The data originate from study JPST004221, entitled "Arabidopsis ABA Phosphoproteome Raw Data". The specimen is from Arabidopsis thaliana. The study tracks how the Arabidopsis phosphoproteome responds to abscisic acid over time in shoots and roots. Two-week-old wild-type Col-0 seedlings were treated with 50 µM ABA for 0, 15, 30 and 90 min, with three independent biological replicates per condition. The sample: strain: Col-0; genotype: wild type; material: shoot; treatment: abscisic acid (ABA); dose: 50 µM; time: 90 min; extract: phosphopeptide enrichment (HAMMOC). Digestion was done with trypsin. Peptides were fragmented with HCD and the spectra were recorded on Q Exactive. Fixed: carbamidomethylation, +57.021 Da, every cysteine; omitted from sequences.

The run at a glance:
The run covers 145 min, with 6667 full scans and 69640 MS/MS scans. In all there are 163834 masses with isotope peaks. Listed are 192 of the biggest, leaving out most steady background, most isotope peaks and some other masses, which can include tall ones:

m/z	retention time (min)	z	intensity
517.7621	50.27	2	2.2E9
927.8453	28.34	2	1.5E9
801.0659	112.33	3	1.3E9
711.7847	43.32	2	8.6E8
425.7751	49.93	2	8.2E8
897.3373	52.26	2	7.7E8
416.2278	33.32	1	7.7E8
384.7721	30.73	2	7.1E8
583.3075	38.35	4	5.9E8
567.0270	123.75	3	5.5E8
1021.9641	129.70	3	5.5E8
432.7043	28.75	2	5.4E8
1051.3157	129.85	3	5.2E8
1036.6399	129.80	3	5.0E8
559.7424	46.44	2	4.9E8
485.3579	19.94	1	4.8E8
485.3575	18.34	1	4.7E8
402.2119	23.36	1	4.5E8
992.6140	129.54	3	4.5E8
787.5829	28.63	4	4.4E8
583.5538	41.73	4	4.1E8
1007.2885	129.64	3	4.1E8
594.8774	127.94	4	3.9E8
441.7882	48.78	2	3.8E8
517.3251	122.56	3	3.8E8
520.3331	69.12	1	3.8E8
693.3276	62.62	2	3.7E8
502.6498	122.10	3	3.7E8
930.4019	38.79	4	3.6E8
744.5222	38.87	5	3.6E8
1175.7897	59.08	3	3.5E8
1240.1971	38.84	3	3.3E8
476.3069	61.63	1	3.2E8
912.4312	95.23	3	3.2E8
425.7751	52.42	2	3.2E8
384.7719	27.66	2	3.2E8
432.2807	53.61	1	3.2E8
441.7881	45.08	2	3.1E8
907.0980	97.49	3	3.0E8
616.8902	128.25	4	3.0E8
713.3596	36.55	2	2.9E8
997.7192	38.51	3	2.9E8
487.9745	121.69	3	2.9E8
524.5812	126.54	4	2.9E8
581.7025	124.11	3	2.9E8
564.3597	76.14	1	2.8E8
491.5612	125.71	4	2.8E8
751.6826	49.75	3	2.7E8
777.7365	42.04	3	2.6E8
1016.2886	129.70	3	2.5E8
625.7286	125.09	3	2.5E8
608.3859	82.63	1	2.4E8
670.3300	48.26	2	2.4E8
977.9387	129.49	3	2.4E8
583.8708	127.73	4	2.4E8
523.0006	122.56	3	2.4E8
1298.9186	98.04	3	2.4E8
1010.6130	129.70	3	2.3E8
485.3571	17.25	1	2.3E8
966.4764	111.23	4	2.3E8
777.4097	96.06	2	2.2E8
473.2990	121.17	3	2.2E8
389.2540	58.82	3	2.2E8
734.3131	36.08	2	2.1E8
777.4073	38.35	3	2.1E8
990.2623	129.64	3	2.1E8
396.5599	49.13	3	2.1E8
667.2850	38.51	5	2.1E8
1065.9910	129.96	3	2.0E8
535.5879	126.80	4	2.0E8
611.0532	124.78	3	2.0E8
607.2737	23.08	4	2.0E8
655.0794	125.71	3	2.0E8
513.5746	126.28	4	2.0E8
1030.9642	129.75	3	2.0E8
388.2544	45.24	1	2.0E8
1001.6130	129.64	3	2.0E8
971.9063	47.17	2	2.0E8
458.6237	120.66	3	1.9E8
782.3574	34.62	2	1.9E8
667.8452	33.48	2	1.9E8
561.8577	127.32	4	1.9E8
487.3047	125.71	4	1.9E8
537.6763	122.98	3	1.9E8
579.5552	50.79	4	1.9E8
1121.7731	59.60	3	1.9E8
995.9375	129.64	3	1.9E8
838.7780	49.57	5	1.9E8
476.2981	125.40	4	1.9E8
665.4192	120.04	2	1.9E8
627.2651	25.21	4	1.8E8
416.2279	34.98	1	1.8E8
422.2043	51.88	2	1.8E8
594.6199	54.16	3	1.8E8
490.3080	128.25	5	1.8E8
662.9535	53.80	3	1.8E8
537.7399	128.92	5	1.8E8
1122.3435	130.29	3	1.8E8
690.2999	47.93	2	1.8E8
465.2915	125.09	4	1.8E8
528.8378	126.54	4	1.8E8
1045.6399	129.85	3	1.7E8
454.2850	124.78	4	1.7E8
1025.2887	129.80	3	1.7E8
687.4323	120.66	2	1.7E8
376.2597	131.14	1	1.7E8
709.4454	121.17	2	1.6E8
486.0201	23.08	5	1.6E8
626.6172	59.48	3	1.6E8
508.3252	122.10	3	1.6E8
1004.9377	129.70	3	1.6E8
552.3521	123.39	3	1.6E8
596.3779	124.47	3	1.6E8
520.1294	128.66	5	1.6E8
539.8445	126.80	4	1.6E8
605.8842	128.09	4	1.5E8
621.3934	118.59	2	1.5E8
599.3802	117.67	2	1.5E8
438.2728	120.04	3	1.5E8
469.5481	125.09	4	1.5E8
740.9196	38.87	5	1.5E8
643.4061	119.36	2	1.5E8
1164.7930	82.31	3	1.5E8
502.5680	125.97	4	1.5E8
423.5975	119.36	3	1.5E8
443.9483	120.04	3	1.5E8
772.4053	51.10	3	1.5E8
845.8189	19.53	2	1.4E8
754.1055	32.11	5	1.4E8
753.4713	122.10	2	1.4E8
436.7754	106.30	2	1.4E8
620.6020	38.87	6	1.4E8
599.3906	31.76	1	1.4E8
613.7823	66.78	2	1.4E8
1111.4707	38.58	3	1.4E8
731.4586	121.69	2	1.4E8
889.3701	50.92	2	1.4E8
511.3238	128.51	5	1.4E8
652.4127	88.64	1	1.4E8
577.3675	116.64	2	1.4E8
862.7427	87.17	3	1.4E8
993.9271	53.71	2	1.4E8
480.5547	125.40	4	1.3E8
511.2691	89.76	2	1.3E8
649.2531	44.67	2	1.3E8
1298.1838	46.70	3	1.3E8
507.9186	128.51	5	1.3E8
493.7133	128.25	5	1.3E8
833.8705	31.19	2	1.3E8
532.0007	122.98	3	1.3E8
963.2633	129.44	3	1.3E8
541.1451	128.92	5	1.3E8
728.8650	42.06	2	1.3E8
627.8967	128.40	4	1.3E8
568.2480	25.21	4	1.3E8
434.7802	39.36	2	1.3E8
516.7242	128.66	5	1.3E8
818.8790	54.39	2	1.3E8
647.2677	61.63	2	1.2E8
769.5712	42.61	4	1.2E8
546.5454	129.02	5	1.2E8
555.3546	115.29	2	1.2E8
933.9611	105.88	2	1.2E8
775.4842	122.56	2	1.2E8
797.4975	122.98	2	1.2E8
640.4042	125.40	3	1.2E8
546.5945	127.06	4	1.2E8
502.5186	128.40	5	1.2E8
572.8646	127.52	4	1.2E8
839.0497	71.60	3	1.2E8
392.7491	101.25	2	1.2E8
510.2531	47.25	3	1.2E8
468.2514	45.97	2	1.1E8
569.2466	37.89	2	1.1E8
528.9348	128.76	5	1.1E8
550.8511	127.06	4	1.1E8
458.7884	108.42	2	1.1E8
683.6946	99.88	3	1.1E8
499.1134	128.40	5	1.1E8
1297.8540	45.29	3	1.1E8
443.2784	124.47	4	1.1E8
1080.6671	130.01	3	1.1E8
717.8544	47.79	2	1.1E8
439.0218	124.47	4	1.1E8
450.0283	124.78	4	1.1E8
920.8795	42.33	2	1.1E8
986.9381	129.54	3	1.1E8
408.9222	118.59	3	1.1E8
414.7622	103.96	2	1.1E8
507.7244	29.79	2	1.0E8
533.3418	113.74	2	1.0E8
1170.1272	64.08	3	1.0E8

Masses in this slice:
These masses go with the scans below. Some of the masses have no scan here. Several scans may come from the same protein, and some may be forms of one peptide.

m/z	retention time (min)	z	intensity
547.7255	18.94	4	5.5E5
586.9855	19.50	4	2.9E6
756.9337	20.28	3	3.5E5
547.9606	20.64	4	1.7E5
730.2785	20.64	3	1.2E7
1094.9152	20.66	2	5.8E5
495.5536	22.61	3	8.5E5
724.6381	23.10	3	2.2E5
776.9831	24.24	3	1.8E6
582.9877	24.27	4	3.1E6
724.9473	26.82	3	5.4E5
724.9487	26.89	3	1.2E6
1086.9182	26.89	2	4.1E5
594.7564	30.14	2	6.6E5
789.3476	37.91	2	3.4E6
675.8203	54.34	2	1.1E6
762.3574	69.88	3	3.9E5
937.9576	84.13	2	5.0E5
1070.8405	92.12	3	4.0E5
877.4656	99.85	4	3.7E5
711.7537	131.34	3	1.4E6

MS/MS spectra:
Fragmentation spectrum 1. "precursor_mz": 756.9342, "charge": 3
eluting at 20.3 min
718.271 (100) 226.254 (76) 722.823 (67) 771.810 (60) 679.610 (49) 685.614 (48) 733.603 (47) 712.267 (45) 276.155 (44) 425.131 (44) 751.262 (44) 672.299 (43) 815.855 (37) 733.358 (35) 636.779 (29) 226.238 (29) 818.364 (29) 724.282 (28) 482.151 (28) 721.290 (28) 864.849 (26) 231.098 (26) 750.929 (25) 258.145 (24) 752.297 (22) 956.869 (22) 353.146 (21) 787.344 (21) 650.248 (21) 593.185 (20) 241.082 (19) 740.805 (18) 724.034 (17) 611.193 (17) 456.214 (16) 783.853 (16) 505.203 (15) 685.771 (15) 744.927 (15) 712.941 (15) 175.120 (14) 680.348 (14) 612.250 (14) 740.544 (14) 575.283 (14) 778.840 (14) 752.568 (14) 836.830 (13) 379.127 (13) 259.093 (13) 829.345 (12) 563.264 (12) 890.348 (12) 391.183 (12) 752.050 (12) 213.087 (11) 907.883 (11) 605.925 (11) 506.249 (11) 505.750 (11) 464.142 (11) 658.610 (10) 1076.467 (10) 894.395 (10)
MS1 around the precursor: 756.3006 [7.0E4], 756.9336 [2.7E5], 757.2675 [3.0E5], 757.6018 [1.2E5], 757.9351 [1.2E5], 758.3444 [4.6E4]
Leading candidate: EES(ph)DGETAM(ox)DVS(ph)EGHKDEK
Reliability: firm
From: Pre-mRNA-processing protein 40A (PRP40A, B6EUA9)
Assigned peaks: 231.10 a2, 241.08 b2-H2O, 258.15 y2-H2O, 259.09 b2, 276.16 y2, 391.18 y3, 456.21 y8-H3PO4++, 505.20 y8++, 505.75 y9-H3PO4++, 506.25 y9-H3PO4++ iso1, 563.26 y10-H3PO4++, 612.25 y10++, 636.78 y11-H3PO4++, 672.30 y12-H3PO4++, 685.77 y11++, 721.29 y12++, 722.82 y13-H3PO4++, 724.28 p-H3PO4+++, 750.93 p-H2O+++, 751.26 p-NH3+++, 771.81 y13++, 787.34 y14-H3PO4++, 815.86 y15-H3PO4++, 864.85 y15++, 956.87 y17-H3PO4++

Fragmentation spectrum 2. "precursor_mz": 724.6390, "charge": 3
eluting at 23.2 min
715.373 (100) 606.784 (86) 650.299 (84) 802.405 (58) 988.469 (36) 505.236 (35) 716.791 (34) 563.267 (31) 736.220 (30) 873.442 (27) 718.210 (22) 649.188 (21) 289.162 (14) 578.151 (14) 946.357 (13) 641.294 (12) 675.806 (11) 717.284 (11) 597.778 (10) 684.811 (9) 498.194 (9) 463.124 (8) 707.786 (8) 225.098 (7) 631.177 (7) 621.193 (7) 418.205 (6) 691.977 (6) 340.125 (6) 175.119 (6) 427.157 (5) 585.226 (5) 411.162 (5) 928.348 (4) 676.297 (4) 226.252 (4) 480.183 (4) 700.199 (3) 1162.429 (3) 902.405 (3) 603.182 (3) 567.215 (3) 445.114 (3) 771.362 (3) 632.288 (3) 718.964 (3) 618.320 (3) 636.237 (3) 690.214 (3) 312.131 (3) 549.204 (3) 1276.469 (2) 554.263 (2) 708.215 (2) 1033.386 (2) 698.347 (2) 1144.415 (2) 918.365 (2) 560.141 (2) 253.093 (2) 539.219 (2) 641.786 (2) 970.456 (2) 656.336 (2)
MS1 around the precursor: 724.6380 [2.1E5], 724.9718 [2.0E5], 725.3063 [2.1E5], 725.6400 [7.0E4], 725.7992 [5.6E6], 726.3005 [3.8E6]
Leading candidate: S(ph)KREESDGETAMDVSEGHK
Reliability: tentative
Runners-up: SKREES(ph)DGETAMDVSEGHK (speculative)
These differ only in where the modification sits.
From: Pre-mRNA-processing protein 40A (PRP40A, B6EUA9), if the peptide is right
Assigned peaks (best match): 656.34 y6, 691.98 p-H3PO4+++, 718.96 p-NH3+++, 771.36 y7, 902.41 y8

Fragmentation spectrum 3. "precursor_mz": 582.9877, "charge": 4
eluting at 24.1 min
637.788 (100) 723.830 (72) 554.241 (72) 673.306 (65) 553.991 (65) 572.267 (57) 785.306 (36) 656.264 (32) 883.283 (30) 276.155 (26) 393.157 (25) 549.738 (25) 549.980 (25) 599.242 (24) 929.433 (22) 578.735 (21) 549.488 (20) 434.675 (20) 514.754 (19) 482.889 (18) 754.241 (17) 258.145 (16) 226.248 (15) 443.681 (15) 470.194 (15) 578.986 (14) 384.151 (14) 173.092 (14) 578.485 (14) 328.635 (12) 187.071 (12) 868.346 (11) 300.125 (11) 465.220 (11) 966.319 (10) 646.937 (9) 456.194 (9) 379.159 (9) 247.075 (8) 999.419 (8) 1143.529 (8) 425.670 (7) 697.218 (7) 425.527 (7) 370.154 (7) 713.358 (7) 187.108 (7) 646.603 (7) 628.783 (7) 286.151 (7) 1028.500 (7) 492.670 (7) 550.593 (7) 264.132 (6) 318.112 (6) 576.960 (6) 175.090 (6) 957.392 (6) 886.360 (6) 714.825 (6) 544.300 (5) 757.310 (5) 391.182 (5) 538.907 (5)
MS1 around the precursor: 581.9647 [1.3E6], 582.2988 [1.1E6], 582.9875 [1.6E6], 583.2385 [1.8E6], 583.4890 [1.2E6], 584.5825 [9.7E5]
Leading candidate: REES(ph)DGETAMDVSEGHKDEK
Reliability: firm
From: Pre-mRNA-processing protein 40A (PRP40A, B6EUA9)
Assigned peaks: 173.09 internal TA, 187.07 internal GE, 187.11 internal VS, 247.08 internal MD, 258.15 y2-H2O, 276.16 y2, 286.15 b2, 300.13 b5-H3PO4++, 318.11 internal AMD, 328.64 b6-H3PO4++, 391.18 y3, 393.16 b7-H3PO4++, 425.53 y11+++, 443.68 b8-H3PO4++, 465.22 y8++, 482.89 y13+++, 492.67 b8++, 514.75 y9++, 572.27 y10++, 578.49 p-H2O++++, 578.74 p-NH3++++, 578.99 p-NH3++++ iso1, 599.24 b5-H3PO4, 628.78 y11-H2O++, 637.79 y11++, 656.26 b6-H3PO4, 673.31 y12++, 697.22 b5, 713.36 y6, 714.83 y13-H2O++, 723.83 y13++, 754.24 b6, 785.31 b7-H3PO4, 883.28 b7, 886.36 b8-H3PO4, 929.43 y8, 957.39 b9-H3PO4, 966.32 b8-H2O, 1028.50 y9, 1143.53 y10

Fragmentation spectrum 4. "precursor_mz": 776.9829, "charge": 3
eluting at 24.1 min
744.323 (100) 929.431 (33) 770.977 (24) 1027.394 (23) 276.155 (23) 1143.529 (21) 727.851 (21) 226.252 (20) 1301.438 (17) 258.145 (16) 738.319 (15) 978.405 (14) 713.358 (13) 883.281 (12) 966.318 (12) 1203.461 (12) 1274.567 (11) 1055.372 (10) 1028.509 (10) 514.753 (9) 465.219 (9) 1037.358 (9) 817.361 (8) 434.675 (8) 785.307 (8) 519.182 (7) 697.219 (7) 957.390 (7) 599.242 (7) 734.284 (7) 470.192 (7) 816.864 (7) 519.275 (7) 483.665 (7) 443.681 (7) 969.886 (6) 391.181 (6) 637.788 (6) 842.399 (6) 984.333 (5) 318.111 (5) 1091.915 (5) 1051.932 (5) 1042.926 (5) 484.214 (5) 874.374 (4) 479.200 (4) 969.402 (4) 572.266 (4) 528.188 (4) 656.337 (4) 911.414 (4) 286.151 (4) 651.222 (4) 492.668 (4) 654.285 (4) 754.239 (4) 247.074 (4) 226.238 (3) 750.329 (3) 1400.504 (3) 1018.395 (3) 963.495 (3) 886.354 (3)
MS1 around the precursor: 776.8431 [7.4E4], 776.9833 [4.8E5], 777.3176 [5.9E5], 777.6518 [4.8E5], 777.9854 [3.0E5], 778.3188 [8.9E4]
The same neutral mass as scan 3, in a different charge state and at about the same time. Shared peaks include that scan's y6, y8, y8++, y9, y9++, y10, y10++ and y11++.
Leading candidate: REES(ph)DGETAMDVSEGHKDEK
Reliability: firm
From: Pre-mRNA-processing protein 40A (PRP40A, B6EUA9)
Assigned peaks: 247.07 internal MD, 258.15 y2-H2O, 276.16 y2, 286.15 b2, 318.11 internal AMD, 391.18 y3, 443.68 b8-H3PO4++, 465.22 y8++, 479.20 b9-H3PO4++, 483.67 b8-H2O++, 484.21 b4-H3PO4, 492.67 b8++, 514.75 y9++, 519.18 b9-H2O++, 519.28 y4, 528.19 b9++, 572.27 y10++, 599.24 b5-H3PO4, 637.79 y11++, 651.22 b11++, 656.34 y5, 697.22 b5, 713.36 y6, 744.32 p-H3PO4+++, 754.24 b6, 770.98 p-H2O+++, 785.31 b7-H3PO4, 816.86 y15++, 817.36 y15++ iso1, 842.40 y7, 874.37 y16++, 883.28 b7, 886.35 b8-H3PO4, 911.41 y8-H2O, 929.43 y8, 957.39 b9-H3PO4, 966.32 b8-H2O, 969.89 b17++, 978.41 b18-H3PO4++, 984.33 b8, 1018.40 b18-H2O++, 1027.39 b18++, 1028.51 y9, 1037.36 b9-H2O, 1042.93 b19-H3PO4++, 1055.37 b9, 1091.92 b19++, 1143.53 y10, 1203.46 b11-H3PO4, 1274.57 y11, 1301.44 b11, 1400.50 b12

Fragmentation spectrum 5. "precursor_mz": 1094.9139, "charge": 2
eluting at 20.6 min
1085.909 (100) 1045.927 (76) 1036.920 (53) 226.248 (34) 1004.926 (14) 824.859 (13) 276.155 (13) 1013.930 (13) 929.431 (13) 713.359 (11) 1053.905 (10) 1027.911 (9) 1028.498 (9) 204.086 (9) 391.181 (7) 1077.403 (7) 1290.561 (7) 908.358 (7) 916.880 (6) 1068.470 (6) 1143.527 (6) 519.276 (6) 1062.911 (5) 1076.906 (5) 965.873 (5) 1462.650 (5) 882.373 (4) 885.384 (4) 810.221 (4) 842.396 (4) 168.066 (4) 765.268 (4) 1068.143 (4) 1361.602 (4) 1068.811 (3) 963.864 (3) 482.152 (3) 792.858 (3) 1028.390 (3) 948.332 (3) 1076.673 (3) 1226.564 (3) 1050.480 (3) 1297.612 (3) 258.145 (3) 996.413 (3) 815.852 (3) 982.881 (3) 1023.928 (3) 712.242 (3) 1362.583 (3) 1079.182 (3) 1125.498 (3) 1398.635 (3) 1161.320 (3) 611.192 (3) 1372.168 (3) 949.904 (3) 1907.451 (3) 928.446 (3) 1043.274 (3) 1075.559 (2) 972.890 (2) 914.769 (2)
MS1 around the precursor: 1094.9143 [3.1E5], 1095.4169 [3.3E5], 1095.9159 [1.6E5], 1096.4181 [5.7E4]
Relative to scan 1, the neutral mass is about 79.97 Da lighter. The peaks in common include that scan's y2 and y3. Shifted by that mass, divided by the ion's charge: scan 1's y15++ to 824.86.
Leading candidate: EES(ph)DGETAM(ox)DVSEGHKDEK
Reliability: firm
From: Pre-mRNA-processing protein 40A (PRP40A, B6EUA9)
Assigned peaks: 258.15 y2-H2O, 276.16 y2, 391.18 y3, 519.28 y4, 713.36 y6, 792.86 y15-CH4SO++, 810.22 b7-H2O, 815.85 y15-H2O++, 824.86 y15++, 842.40 y7, 882.37 y16++, 908.36 b17-H3PO4++, 916.88 y17-H3PO4++, 929.43 y8, 948.33 b9-H3PO4, 965.87 y17++, 1028.50 y9, 1045.93 p-H3PO4++, 1062.91 p-CH4SO++, 1085.91 p-H2O++, 1143.53 y10, 1161.32 b10, 1226.56 y11-CH4SO, 1290.56 y11, 1361.60 y12, 1462.65 y13

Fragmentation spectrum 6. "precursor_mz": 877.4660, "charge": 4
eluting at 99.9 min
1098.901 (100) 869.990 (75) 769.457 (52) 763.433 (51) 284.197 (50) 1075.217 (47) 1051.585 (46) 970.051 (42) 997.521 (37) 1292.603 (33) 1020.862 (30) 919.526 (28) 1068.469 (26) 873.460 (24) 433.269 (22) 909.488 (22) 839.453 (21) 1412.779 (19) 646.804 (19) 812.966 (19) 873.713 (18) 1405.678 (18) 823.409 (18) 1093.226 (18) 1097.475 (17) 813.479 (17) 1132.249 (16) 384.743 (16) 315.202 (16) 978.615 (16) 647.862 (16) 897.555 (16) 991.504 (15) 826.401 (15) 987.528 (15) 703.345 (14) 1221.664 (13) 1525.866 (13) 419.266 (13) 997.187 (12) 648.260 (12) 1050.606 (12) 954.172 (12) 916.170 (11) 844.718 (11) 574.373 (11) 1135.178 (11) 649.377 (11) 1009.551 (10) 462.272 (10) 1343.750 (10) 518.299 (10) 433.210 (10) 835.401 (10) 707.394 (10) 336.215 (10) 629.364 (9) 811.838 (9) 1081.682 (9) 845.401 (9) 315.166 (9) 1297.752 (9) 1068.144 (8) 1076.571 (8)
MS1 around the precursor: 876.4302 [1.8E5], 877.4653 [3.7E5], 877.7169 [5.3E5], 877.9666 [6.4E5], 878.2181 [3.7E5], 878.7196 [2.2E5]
Leading candidate: LVAYAEDTKGDEIYTVNVIDSEALKPVGQQLK
Reliability: firm
From: Prolyl endopeptidase (C24_LOCUS4033, A0A5S9WNP3)
Assigned peaks: 284.20 b3, 315.17 internal TVN, 518.30 b5, 646.80 b12++, 649.38 y12++, 703.35 b13++, 763.43 y14++, 769.46 y7, 812.97 y15++, 826.40 b15-H2O++, 835.40 b15++, 839.45 y23+++, 845.40 b8-H2O, 869.99 y16++, 897.56 y8, 919.53 y17++, 954.17 y26+++, 970.05 y18++, 991.50 b9, 997.19 y27+++, 997.52 y27+++ iso1, 1020.86 y28+++, 1051.59 y19++, 1075.22 y29+++, 1081.68 y10, 1098.90 y30+++, 1292.60 b12, 1297.75 y12, 1405.68 b13, 1412.78 y13, 1525.87 y14

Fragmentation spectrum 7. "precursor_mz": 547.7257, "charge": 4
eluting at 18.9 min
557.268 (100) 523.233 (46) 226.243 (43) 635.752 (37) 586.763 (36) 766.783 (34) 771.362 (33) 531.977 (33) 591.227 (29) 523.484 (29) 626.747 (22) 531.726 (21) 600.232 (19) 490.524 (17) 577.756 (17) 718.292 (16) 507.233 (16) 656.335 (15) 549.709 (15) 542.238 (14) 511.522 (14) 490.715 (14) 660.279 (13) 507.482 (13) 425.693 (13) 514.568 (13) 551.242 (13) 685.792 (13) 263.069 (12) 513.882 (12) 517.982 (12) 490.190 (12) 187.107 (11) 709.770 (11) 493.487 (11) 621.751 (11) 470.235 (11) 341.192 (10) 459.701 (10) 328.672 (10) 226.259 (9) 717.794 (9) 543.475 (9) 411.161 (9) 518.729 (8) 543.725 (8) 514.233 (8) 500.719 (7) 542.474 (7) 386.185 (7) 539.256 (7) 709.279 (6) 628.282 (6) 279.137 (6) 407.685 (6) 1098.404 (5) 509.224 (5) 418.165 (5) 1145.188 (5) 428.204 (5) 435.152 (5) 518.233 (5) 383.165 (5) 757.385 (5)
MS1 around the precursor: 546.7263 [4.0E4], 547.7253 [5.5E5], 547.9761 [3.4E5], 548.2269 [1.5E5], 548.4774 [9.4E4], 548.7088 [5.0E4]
Leading candidate: SKREES(ph)DGETAM(ox)DVSEGHK
Reliability: fair
Runners-up: S(ph)KREESDGETAM(ox)DVSEGHK (speculative)
These differ only in where the modification sits.
From: Pre-mRNA-processing protein 40A (PRP40A, B6EUA9)
Assigned peaks (best match): 187.11 internal VS, 263.07 internal M(ox)D, 279.14 y5++, 328.67 y6++, 341.19 y3, 386.19 y7++, 407.69 b7-H3PO4++, 411.16 internal SEGH, 435.15 internal TAM(ox)D, 459.70 y8++, 470.24 y4, 500.72 b9-H3PO4++, 511.52 b13+++, 523.23 p-H3PO4++++, 523.48 p-H3PO4++++ iso1, 531.73 p-CH4SO++++, 531.98 p-CH4SO++++ iso1, 539.26 y5-H2O, 543.48 p-NH3++++, 543.73 p-NH3++++ iso1, 549.71 b9++, 551.24 b10-H3PO4++, 557.27 y5, 586.76 b11-H3PO4++, 591.23 b10-H2O++, 600.23 b10++, 626.75 b11-H2O++, 635.75 b11++, 656.34 y6, 660.28 b12-H3PO4++, 717.79 b13-H3PO4++, 718.29 b13-H3PO4++ iso1, 766.78 b13++, 771.36 y7, 1098.40 b9

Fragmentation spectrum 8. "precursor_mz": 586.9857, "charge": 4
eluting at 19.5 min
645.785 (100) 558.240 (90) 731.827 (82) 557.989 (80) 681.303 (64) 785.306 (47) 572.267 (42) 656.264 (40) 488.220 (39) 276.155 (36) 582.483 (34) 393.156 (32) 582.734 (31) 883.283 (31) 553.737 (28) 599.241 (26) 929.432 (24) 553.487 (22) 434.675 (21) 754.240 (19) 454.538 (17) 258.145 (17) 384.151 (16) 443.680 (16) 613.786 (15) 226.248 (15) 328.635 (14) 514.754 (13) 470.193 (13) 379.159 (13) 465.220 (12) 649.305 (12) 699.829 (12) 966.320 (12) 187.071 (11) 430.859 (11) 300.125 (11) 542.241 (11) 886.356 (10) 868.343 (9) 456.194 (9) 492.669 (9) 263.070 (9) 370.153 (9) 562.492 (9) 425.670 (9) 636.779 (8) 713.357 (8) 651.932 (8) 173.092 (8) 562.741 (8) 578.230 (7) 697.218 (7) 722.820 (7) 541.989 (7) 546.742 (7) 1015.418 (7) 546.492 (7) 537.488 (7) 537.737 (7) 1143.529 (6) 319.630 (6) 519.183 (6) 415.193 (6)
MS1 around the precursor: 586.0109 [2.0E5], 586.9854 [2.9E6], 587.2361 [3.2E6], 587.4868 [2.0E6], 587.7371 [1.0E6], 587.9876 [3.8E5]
Relative to scan 4, this peptide measures about 15.99 Da heavier. Recurring here: scan 4's b8++, y2, y6, y8, y8++, y9++, y10 and y10++. Moved by the same mass, divided by the ion's charge: that scan's y11++ to 645.79.
Leading candidate: REES(ph)DGETAM(ox)DVSEGHKDEK
Reliability: firm
From: Pre-mRNA-processing protein 40A (PRP40A, B6EUA9)
Assigned peaks: 173.09 internal TA, 187.07 internal GE, 258.15 y2-H2O, 263.07 internal M(ox)D, 276.16 y2, 300.13 b5-H3PO4++, 328.64 b6-H3PO4++, 393.16 b7-H3PO4++, 415.19 b3, 430.86 y11+++, 443.68 b8-H3PO4++, 454.54 y12+++, 465.22 y8++, 488.22 y13+++, 492.67 b8++, 514.75 y9++, 519.18 b9-H2O++, 562.49 p-H3PO4++++, 562.74 p-H3PO4++++ iso1, 572.27 y10++, 582.48 p-H2O++++, 582.73 p-NH3++++, 599.24 b5-H3PO4, 613.79 y11-CH4SO++, 636.78 y11-H2O++, 645.79 y11++, 649.31 y12-CH4SO++, 656.26 b6-H3PO4, 681.30 y12++, 697.22 b5, 699.83 y13-CH4SO++, 713.36 y6, 722.82 y13-H2O++, 731.83 y13++, 754.24 b6, 785.31 b7-H3PO4, 883.28 b7, 886.36 b8-H3PO4, 929.43 y8, 966.32 b8-H2O, 1143.53 y10

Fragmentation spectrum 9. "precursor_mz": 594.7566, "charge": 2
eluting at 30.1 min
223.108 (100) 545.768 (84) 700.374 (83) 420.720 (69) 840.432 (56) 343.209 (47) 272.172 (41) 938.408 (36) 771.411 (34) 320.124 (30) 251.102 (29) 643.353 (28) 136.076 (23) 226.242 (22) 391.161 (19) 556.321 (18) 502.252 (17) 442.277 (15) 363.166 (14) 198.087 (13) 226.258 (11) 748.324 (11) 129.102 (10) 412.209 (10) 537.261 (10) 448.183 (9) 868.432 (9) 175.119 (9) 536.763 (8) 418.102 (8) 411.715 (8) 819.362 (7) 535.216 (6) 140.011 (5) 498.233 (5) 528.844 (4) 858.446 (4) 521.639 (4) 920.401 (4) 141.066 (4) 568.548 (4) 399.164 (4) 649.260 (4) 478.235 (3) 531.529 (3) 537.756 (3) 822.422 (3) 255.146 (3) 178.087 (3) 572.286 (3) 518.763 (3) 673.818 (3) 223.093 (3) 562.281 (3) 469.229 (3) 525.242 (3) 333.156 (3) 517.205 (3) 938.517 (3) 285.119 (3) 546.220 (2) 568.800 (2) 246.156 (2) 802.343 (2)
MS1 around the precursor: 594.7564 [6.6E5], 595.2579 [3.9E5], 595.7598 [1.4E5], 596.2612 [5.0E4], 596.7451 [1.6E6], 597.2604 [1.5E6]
Leading candidate: SYS(ph)AGSNVAPR
Reliability: firm
From: Uncharacterized protein (Q9FMC6)
Assigned peaks: 136.08 immonium Y, 175.12 y1, 223.11 a2, 251.10 b2, 255.15 y2-NH3, 272.17 y2, 320.12 b3-H3PO4, 343.21 y3, 391.16 b4-H3PO4, 418.10 b3, 420.72 y9-H3PO4++, 442.28 y4, 448.18 b5-H3PO4, 502.25 y10-H3PO4++, 535.22 b6-H3PO4, 545.77 p-H3PO4++, 556.32 y5, 643.35 y6, 649.26 b7-H3PO4, 700.37 y7, 748.32 b8-H3PO4, 771.41 y8, 819.36 b9-H3PO4, 840.43 y9-H3PO4, 920.40 y9-H2O, 938.41 y9

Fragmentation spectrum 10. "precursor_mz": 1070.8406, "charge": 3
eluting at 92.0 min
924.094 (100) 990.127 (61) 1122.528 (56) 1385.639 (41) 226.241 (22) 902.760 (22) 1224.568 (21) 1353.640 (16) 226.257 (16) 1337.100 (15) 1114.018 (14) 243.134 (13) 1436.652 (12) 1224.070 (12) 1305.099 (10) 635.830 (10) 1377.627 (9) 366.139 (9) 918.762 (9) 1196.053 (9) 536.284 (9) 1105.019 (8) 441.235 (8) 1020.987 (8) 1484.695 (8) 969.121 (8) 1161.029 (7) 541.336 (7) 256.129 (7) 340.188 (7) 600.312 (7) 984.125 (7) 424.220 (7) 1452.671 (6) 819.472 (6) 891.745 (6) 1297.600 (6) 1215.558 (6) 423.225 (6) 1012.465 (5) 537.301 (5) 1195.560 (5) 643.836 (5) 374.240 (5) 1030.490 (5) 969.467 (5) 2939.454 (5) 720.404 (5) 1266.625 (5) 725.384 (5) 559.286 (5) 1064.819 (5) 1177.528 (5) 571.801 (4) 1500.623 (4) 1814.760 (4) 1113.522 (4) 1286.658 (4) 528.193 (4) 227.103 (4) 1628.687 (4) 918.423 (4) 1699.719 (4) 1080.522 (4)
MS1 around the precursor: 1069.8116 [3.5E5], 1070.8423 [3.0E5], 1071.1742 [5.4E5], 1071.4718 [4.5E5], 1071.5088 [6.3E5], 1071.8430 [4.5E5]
Leading candidate: ELPTPPQGAGLVVHDAGAYCM(ox)SM(ox)ASTYNLK
Reliability: firm
From: Diaminopimelate decarboxylase 1, chloroplastic (LYSA1, Q949X7) (or a close relative)
Assigned peaks: 243.13 b2, 340.19 b3, 374.24 y3, 423.23 b4-H2O, 424.22 internal TPPQ, 441.24 b4, 537.30 y4, 725.38 y6, 990.13 y28+++, 1012.47 y9-H2O, 1030.49 y9, 1064.82 p-H2O+++, 1113.52 y10-CH4SO, 1177.53 y10, 1196.05 y22++, 1215.56 y23-H2O++, 1224.57 y23++, 1337.10 y25++, 1353.64 y26-CH4SO++, 1385.64 y26++, 1484.70 y28++, 1500.62 y12, 1628.69 y14, 1699.72 y15, 1814.76 y16

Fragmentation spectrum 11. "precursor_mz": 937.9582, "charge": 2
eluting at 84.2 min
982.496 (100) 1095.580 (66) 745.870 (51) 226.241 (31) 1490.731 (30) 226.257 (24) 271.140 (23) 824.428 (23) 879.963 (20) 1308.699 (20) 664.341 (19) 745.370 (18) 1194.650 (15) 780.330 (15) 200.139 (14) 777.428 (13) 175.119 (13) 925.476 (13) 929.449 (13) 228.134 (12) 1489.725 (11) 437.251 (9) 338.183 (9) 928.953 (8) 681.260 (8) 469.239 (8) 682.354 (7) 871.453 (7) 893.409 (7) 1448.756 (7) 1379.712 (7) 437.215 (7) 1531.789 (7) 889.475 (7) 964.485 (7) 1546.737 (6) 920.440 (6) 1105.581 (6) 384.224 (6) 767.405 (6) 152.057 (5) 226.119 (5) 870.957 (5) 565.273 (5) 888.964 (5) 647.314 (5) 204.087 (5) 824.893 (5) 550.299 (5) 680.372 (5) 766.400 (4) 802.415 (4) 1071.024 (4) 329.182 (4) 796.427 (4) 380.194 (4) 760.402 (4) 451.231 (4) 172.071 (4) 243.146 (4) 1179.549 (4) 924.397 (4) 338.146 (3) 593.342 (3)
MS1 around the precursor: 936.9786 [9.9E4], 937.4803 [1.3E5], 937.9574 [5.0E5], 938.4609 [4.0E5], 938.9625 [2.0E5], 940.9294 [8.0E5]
Leading candidate: NLTS(ph)ANVIGTGSSGVVYR
Reliability: firm
From: LRR receptor-like serine/threonine-protein kinase RGI3 (RGI3, C0LGR3) (or a close relative)
Assigned peaks: 175.12 y1, 200.14 a2, 228.13 b2, 329.18 b3, 338.18 y2, 384.22 internal NVIG, 437.25 y3, 469.24 b5-H3PO4, 593.34 y5, 680.37 y6, 681.26 b6, 682.35 b7-H3PO4, 767.41 y7, 780.33 b7, 824.43 y8, 888.96 p-H3PO4++, 893.41 b8, 925.48 y9, 928.95 p-H2O++, 929.45 p-NH3++, 964.49 y10-H2O, 982.50 y10, 1095.58 y11, 1194.65 y12, 1308.70 y13, 1448.76 y15-H3PO4, 1546.74 y15

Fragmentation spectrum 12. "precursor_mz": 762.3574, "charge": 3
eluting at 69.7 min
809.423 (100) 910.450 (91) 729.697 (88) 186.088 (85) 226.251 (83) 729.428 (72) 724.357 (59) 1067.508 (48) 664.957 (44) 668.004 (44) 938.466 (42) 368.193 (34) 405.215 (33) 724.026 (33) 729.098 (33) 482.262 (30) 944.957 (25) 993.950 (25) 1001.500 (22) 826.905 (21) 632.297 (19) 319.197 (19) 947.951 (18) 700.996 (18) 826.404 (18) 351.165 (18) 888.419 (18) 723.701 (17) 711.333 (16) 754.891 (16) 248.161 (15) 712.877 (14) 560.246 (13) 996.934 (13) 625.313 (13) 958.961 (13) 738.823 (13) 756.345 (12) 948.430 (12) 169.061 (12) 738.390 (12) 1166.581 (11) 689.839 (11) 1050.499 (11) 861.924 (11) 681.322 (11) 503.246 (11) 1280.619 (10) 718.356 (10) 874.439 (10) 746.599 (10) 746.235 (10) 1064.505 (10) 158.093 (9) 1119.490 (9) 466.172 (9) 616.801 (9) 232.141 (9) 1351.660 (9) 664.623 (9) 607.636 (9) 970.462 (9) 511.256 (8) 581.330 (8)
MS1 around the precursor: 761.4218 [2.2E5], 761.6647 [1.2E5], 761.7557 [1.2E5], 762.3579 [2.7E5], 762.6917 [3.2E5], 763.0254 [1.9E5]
Leading candidate: ANLS(ph)PAGDKANVEEPMVYATK
Reliability: firm
From: Pre-mRNA-processing protein 40A (PRP40A, B6EUA9)
Assigned peaks: 158.09 a2, 169.06 b2-NH3, 186.09 b2, 248.16 y2, 319.20 y3, 368.19 b4-H3PO4, 405.22 y7++, 466.17 b4, 482.26 y4, 511.26 b11-H3PO4++, 560.25 b11++, 581.33 y5, 625.31 b13-H3PO4++, 632.30 y11-NH3++, 689.84 b14-H3PO4++, 729.70 p-H3PO4+++, 738.82 b14++, 809.42 y7, 826.40 y15++, 826.91 y15++ iso1, 861.92 y16++, 910.45 y17++, 938.47 y8, 944.96 y18-H3PO4++, 970.46 b19-H3PO4++, 993.95 y18++, 1001.50 y19-H3PO4++, 1050.50 y19++, 1067.51 y9, 1119.49 b11, 1166.58 y10, 1280.62 y11, 1351.66 y12

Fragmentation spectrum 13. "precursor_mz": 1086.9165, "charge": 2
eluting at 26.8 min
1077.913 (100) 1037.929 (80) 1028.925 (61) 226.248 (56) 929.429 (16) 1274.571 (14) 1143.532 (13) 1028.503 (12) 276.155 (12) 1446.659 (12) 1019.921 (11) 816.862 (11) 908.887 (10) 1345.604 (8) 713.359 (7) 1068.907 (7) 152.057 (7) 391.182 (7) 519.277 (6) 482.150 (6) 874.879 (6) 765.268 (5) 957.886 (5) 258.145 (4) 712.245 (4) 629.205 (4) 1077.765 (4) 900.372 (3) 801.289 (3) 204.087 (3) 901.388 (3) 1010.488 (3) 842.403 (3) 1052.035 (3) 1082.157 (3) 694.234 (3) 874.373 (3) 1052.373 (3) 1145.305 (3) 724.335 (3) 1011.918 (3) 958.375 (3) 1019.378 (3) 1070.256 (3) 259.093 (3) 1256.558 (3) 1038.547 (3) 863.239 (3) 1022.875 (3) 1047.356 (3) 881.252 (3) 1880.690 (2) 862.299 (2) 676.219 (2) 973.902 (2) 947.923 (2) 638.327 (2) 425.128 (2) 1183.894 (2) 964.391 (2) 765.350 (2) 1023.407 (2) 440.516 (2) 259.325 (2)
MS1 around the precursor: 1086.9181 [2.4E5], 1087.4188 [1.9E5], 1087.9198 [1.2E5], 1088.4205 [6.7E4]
Compared with scan 5, this peptide measures about 15.99 Da lighter. The peaks in common include that scan's y2, y3, y4, y6, y7, y8, y9 and y10. Moved by the same mass, divided by the ion's charge: scan 5's y11 to 1274.57, y12 to 1345.60, y13 to 1446.66, y15++ to 816.86, y16++ to 874.37.
Leading candidate: EES(ph)DGETAMDVSEGHKDEK
Reliability: firm
From: Pre-mRNA-processing protein 40A (PRP40A, B6EUA9)
Assigned peaks: 258.15 y2-H2O, 259.09 b2, 276.16 y2, 391.18 y3, 519.28 y4, 629.21 b6-H3PO4, 638.33 y5-H2O, 713.36 y6, 801.29 b8-H3PO4, 816.86 y15++, 842.40 y7, 874.37 y16++, 874.88 y16++ iso1, 881.25 b8-H2O, 908.89 y17-H3PO4++, 929.43 y8, 957.89 y17++, 1010.49 y9-H2O, 1028.50 y9, 1037.93 p-H3PO4++, 1047.36 b10-H3PO4, 1077.91 p-H2O++, 1143.53 y10, 1256.56 y11-H2O, 1274.57 y11, 1345.60 y12, 1446.66 y13

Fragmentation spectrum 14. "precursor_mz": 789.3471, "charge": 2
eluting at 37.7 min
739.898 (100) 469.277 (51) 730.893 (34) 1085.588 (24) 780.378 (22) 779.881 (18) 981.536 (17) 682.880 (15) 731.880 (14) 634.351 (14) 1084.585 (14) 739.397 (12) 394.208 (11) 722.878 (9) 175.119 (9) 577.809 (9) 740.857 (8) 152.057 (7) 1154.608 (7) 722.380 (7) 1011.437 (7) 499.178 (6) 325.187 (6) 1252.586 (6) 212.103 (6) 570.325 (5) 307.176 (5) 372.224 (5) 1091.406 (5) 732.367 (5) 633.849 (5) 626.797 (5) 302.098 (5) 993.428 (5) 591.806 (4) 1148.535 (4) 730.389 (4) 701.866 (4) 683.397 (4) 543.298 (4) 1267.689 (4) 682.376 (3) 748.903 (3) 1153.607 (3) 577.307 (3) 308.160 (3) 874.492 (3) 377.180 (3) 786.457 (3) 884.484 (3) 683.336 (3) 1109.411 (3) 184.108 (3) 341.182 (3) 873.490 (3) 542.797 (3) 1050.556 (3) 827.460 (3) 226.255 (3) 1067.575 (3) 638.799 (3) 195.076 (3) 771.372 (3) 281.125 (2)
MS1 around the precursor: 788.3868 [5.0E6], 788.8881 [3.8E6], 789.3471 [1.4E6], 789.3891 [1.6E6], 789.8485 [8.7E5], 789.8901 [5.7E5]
Leading candidate: DGEQS(ph)PGGSLTPPQK
Reliability: firm
From: Methylthioalkylmalate synthase 1, chloroplastic (MAM1, Q9FG67)
Assigned peaks: 212.10 internal PGG, 302.10 b3, 372.22 y3, 469.28 y4, 499.18 b5-H3PO4, 570.33 y5, 638.80 y12++, 827.46 y8, 884.48 y9, 981.54 y10, 1011.44 b11-H3PO4, 1050.56 y11-H3PO4, 1091.41 b11-H2O, 1109.41 b11, 1148.54 y11

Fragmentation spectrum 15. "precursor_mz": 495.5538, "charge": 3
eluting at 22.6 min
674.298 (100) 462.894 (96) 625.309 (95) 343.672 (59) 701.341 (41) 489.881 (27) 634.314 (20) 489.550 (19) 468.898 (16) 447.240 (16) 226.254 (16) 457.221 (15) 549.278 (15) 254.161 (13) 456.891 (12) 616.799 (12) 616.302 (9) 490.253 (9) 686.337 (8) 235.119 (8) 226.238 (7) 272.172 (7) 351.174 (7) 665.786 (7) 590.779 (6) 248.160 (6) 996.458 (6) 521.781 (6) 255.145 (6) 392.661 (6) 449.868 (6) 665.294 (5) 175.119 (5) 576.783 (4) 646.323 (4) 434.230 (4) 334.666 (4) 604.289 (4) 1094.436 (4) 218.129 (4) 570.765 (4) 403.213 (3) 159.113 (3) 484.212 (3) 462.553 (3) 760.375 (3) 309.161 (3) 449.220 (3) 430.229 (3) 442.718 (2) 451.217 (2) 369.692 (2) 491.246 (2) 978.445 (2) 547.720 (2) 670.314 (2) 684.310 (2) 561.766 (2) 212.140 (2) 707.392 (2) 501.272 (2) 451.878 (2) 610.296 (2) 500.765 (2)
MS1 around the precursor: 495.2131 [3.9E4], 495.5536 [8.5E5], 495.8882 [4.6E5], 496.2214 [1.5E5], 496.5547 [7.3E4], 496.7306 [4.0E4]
Leading candidate: no reliable match

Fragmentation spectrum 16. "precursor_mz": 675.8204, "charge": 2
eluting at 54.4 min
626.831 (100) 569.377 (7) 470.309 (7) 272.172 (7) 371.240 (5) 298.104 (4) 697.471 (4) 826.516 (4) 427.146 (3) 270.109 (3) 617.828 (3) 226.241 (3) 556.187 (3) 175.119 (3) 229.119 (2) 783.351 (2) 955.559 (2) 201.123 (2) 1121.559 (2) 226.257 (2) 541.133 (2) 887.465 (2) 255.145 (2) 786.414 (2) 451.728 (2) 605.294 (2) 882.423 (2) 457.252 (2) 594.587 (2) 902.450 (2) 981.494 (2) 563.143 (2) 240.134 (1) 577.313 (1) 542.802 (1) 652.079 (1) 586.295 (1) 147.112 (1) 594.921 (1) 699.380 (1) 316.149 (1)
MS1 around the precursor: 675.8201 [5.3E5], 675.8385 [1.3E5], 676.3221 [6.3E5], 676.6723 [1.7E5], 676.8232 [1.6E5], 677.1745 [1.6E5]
Leading candidate: (ac)-GS(ph)EEEKVVVPR
Reliability: firm
From: Ubiquitin-conjugating enzyme E2 variant 1B (UEV1B, Q9CAB6)
Assigned peaks: 175.12 y1, 255.15 y2-NH3, 272.17 y2, 298.10 b3-H3PO4, 371.24 y3, 427.15 b4-H3PO4, 470.31 y4, 542.80 y9++, 556.19 b5-H3PO4, 569.38 y5, 577.31 y10-H3PO4++, 626.83 p-H3PO4++, 697.47 y6, 783.35 b7-H3PO4, 826.52 y7, 882.42 b8-H3PO4, 955.56 y8, 981.49 b9-H3PO4

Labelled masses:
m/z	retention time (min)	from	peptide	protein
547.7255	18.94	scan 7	SKREES(ph)DGETAM(ox)DVSEGHK (site uncertain)	PRP40A
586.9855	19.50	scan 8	REES(ph)DGETAM(ox)DVSEGHKDEK	PRP40A
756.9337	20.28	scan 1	EES(ph)DGETAM(ox)DVS(ph)EGHKDEK	PRP40A
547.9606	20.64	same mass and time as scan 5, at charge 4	EES(ph)DGETAM(ox)DVSEGHKDEK	PRP40A
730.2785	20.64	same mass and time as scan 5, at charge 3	EES(ph)DGETAM(ox)DVSEGHKDEK	PRP40A
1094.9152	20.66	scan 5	EES(ph)DGETAM(ox)DVSEGHKDEK	PRP40A
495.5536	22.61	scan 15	unknown	-
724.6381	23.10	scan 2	S(ph)KREESDGETAMDVSEGHK (only a guess)	PRP40A, if the peptide is right
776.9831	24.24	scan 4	REES(ph)DGETAMDVSEGHKDEK	PRP40A
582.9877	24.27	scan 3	REES(ph)DGETAMDVSEGHKDEK	PRP40A
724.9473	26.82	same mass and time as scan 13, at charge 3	EES(ph)DGETAMDVSEGHKDEK	PRP40A
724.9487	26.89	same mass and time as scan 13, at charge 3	EES(ph)DGETAMDVSEGHKDEK	PRP40A
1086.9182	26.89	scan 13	EES(ph)DGETAMDVSEGHKDEK	PRP40A
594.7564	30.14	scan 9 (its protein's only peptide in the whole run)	SYS(ph)AGSNVAPR	Uncharacterized protein (Q9FMC6) (rests on one peptide)
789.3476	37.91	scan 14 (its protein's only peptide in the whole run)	DGEQS(ph)PGGSLTPPQK	MAM1 (rests on one peptide)
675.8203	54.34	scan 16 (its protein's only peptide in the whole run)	(ac)-GS(ph)EEEKVVVPR	UEV1B (rests on one peptide)
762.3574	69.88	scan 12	ANLS(ph)PAGDKANVEEPMVYATK	PRP40A
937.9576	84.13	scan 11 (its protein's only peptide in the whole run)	NLTS(ph)ANVIGTGSSGVVYR	RGI3 (or a close relative) (rests on one peptide)
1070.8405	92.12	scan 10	ELPTPPQGAGLVVHDAGAYCM(ox)SM(ox)ASTYNLK	LYSA1 (or a close relative)
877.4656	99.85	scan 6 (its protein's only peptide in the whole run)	LVAYAEDTKGDEIYTVNVIDSEALKPVGQQLK	Prolyl endopeptidase (A0A5S9WNP3) (rests on one peptide)
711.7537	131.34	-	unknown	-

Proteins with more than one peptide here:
- Scans 1, 3, 4, 5, 7, 8, 12 and 13: 4 peptides of Pre-mRNA-processing protein 40A (PRP40A, B6EUA9). These scans cover residues 384-404 and 853-874 of its 958 residues. Scan 2 may belong here too.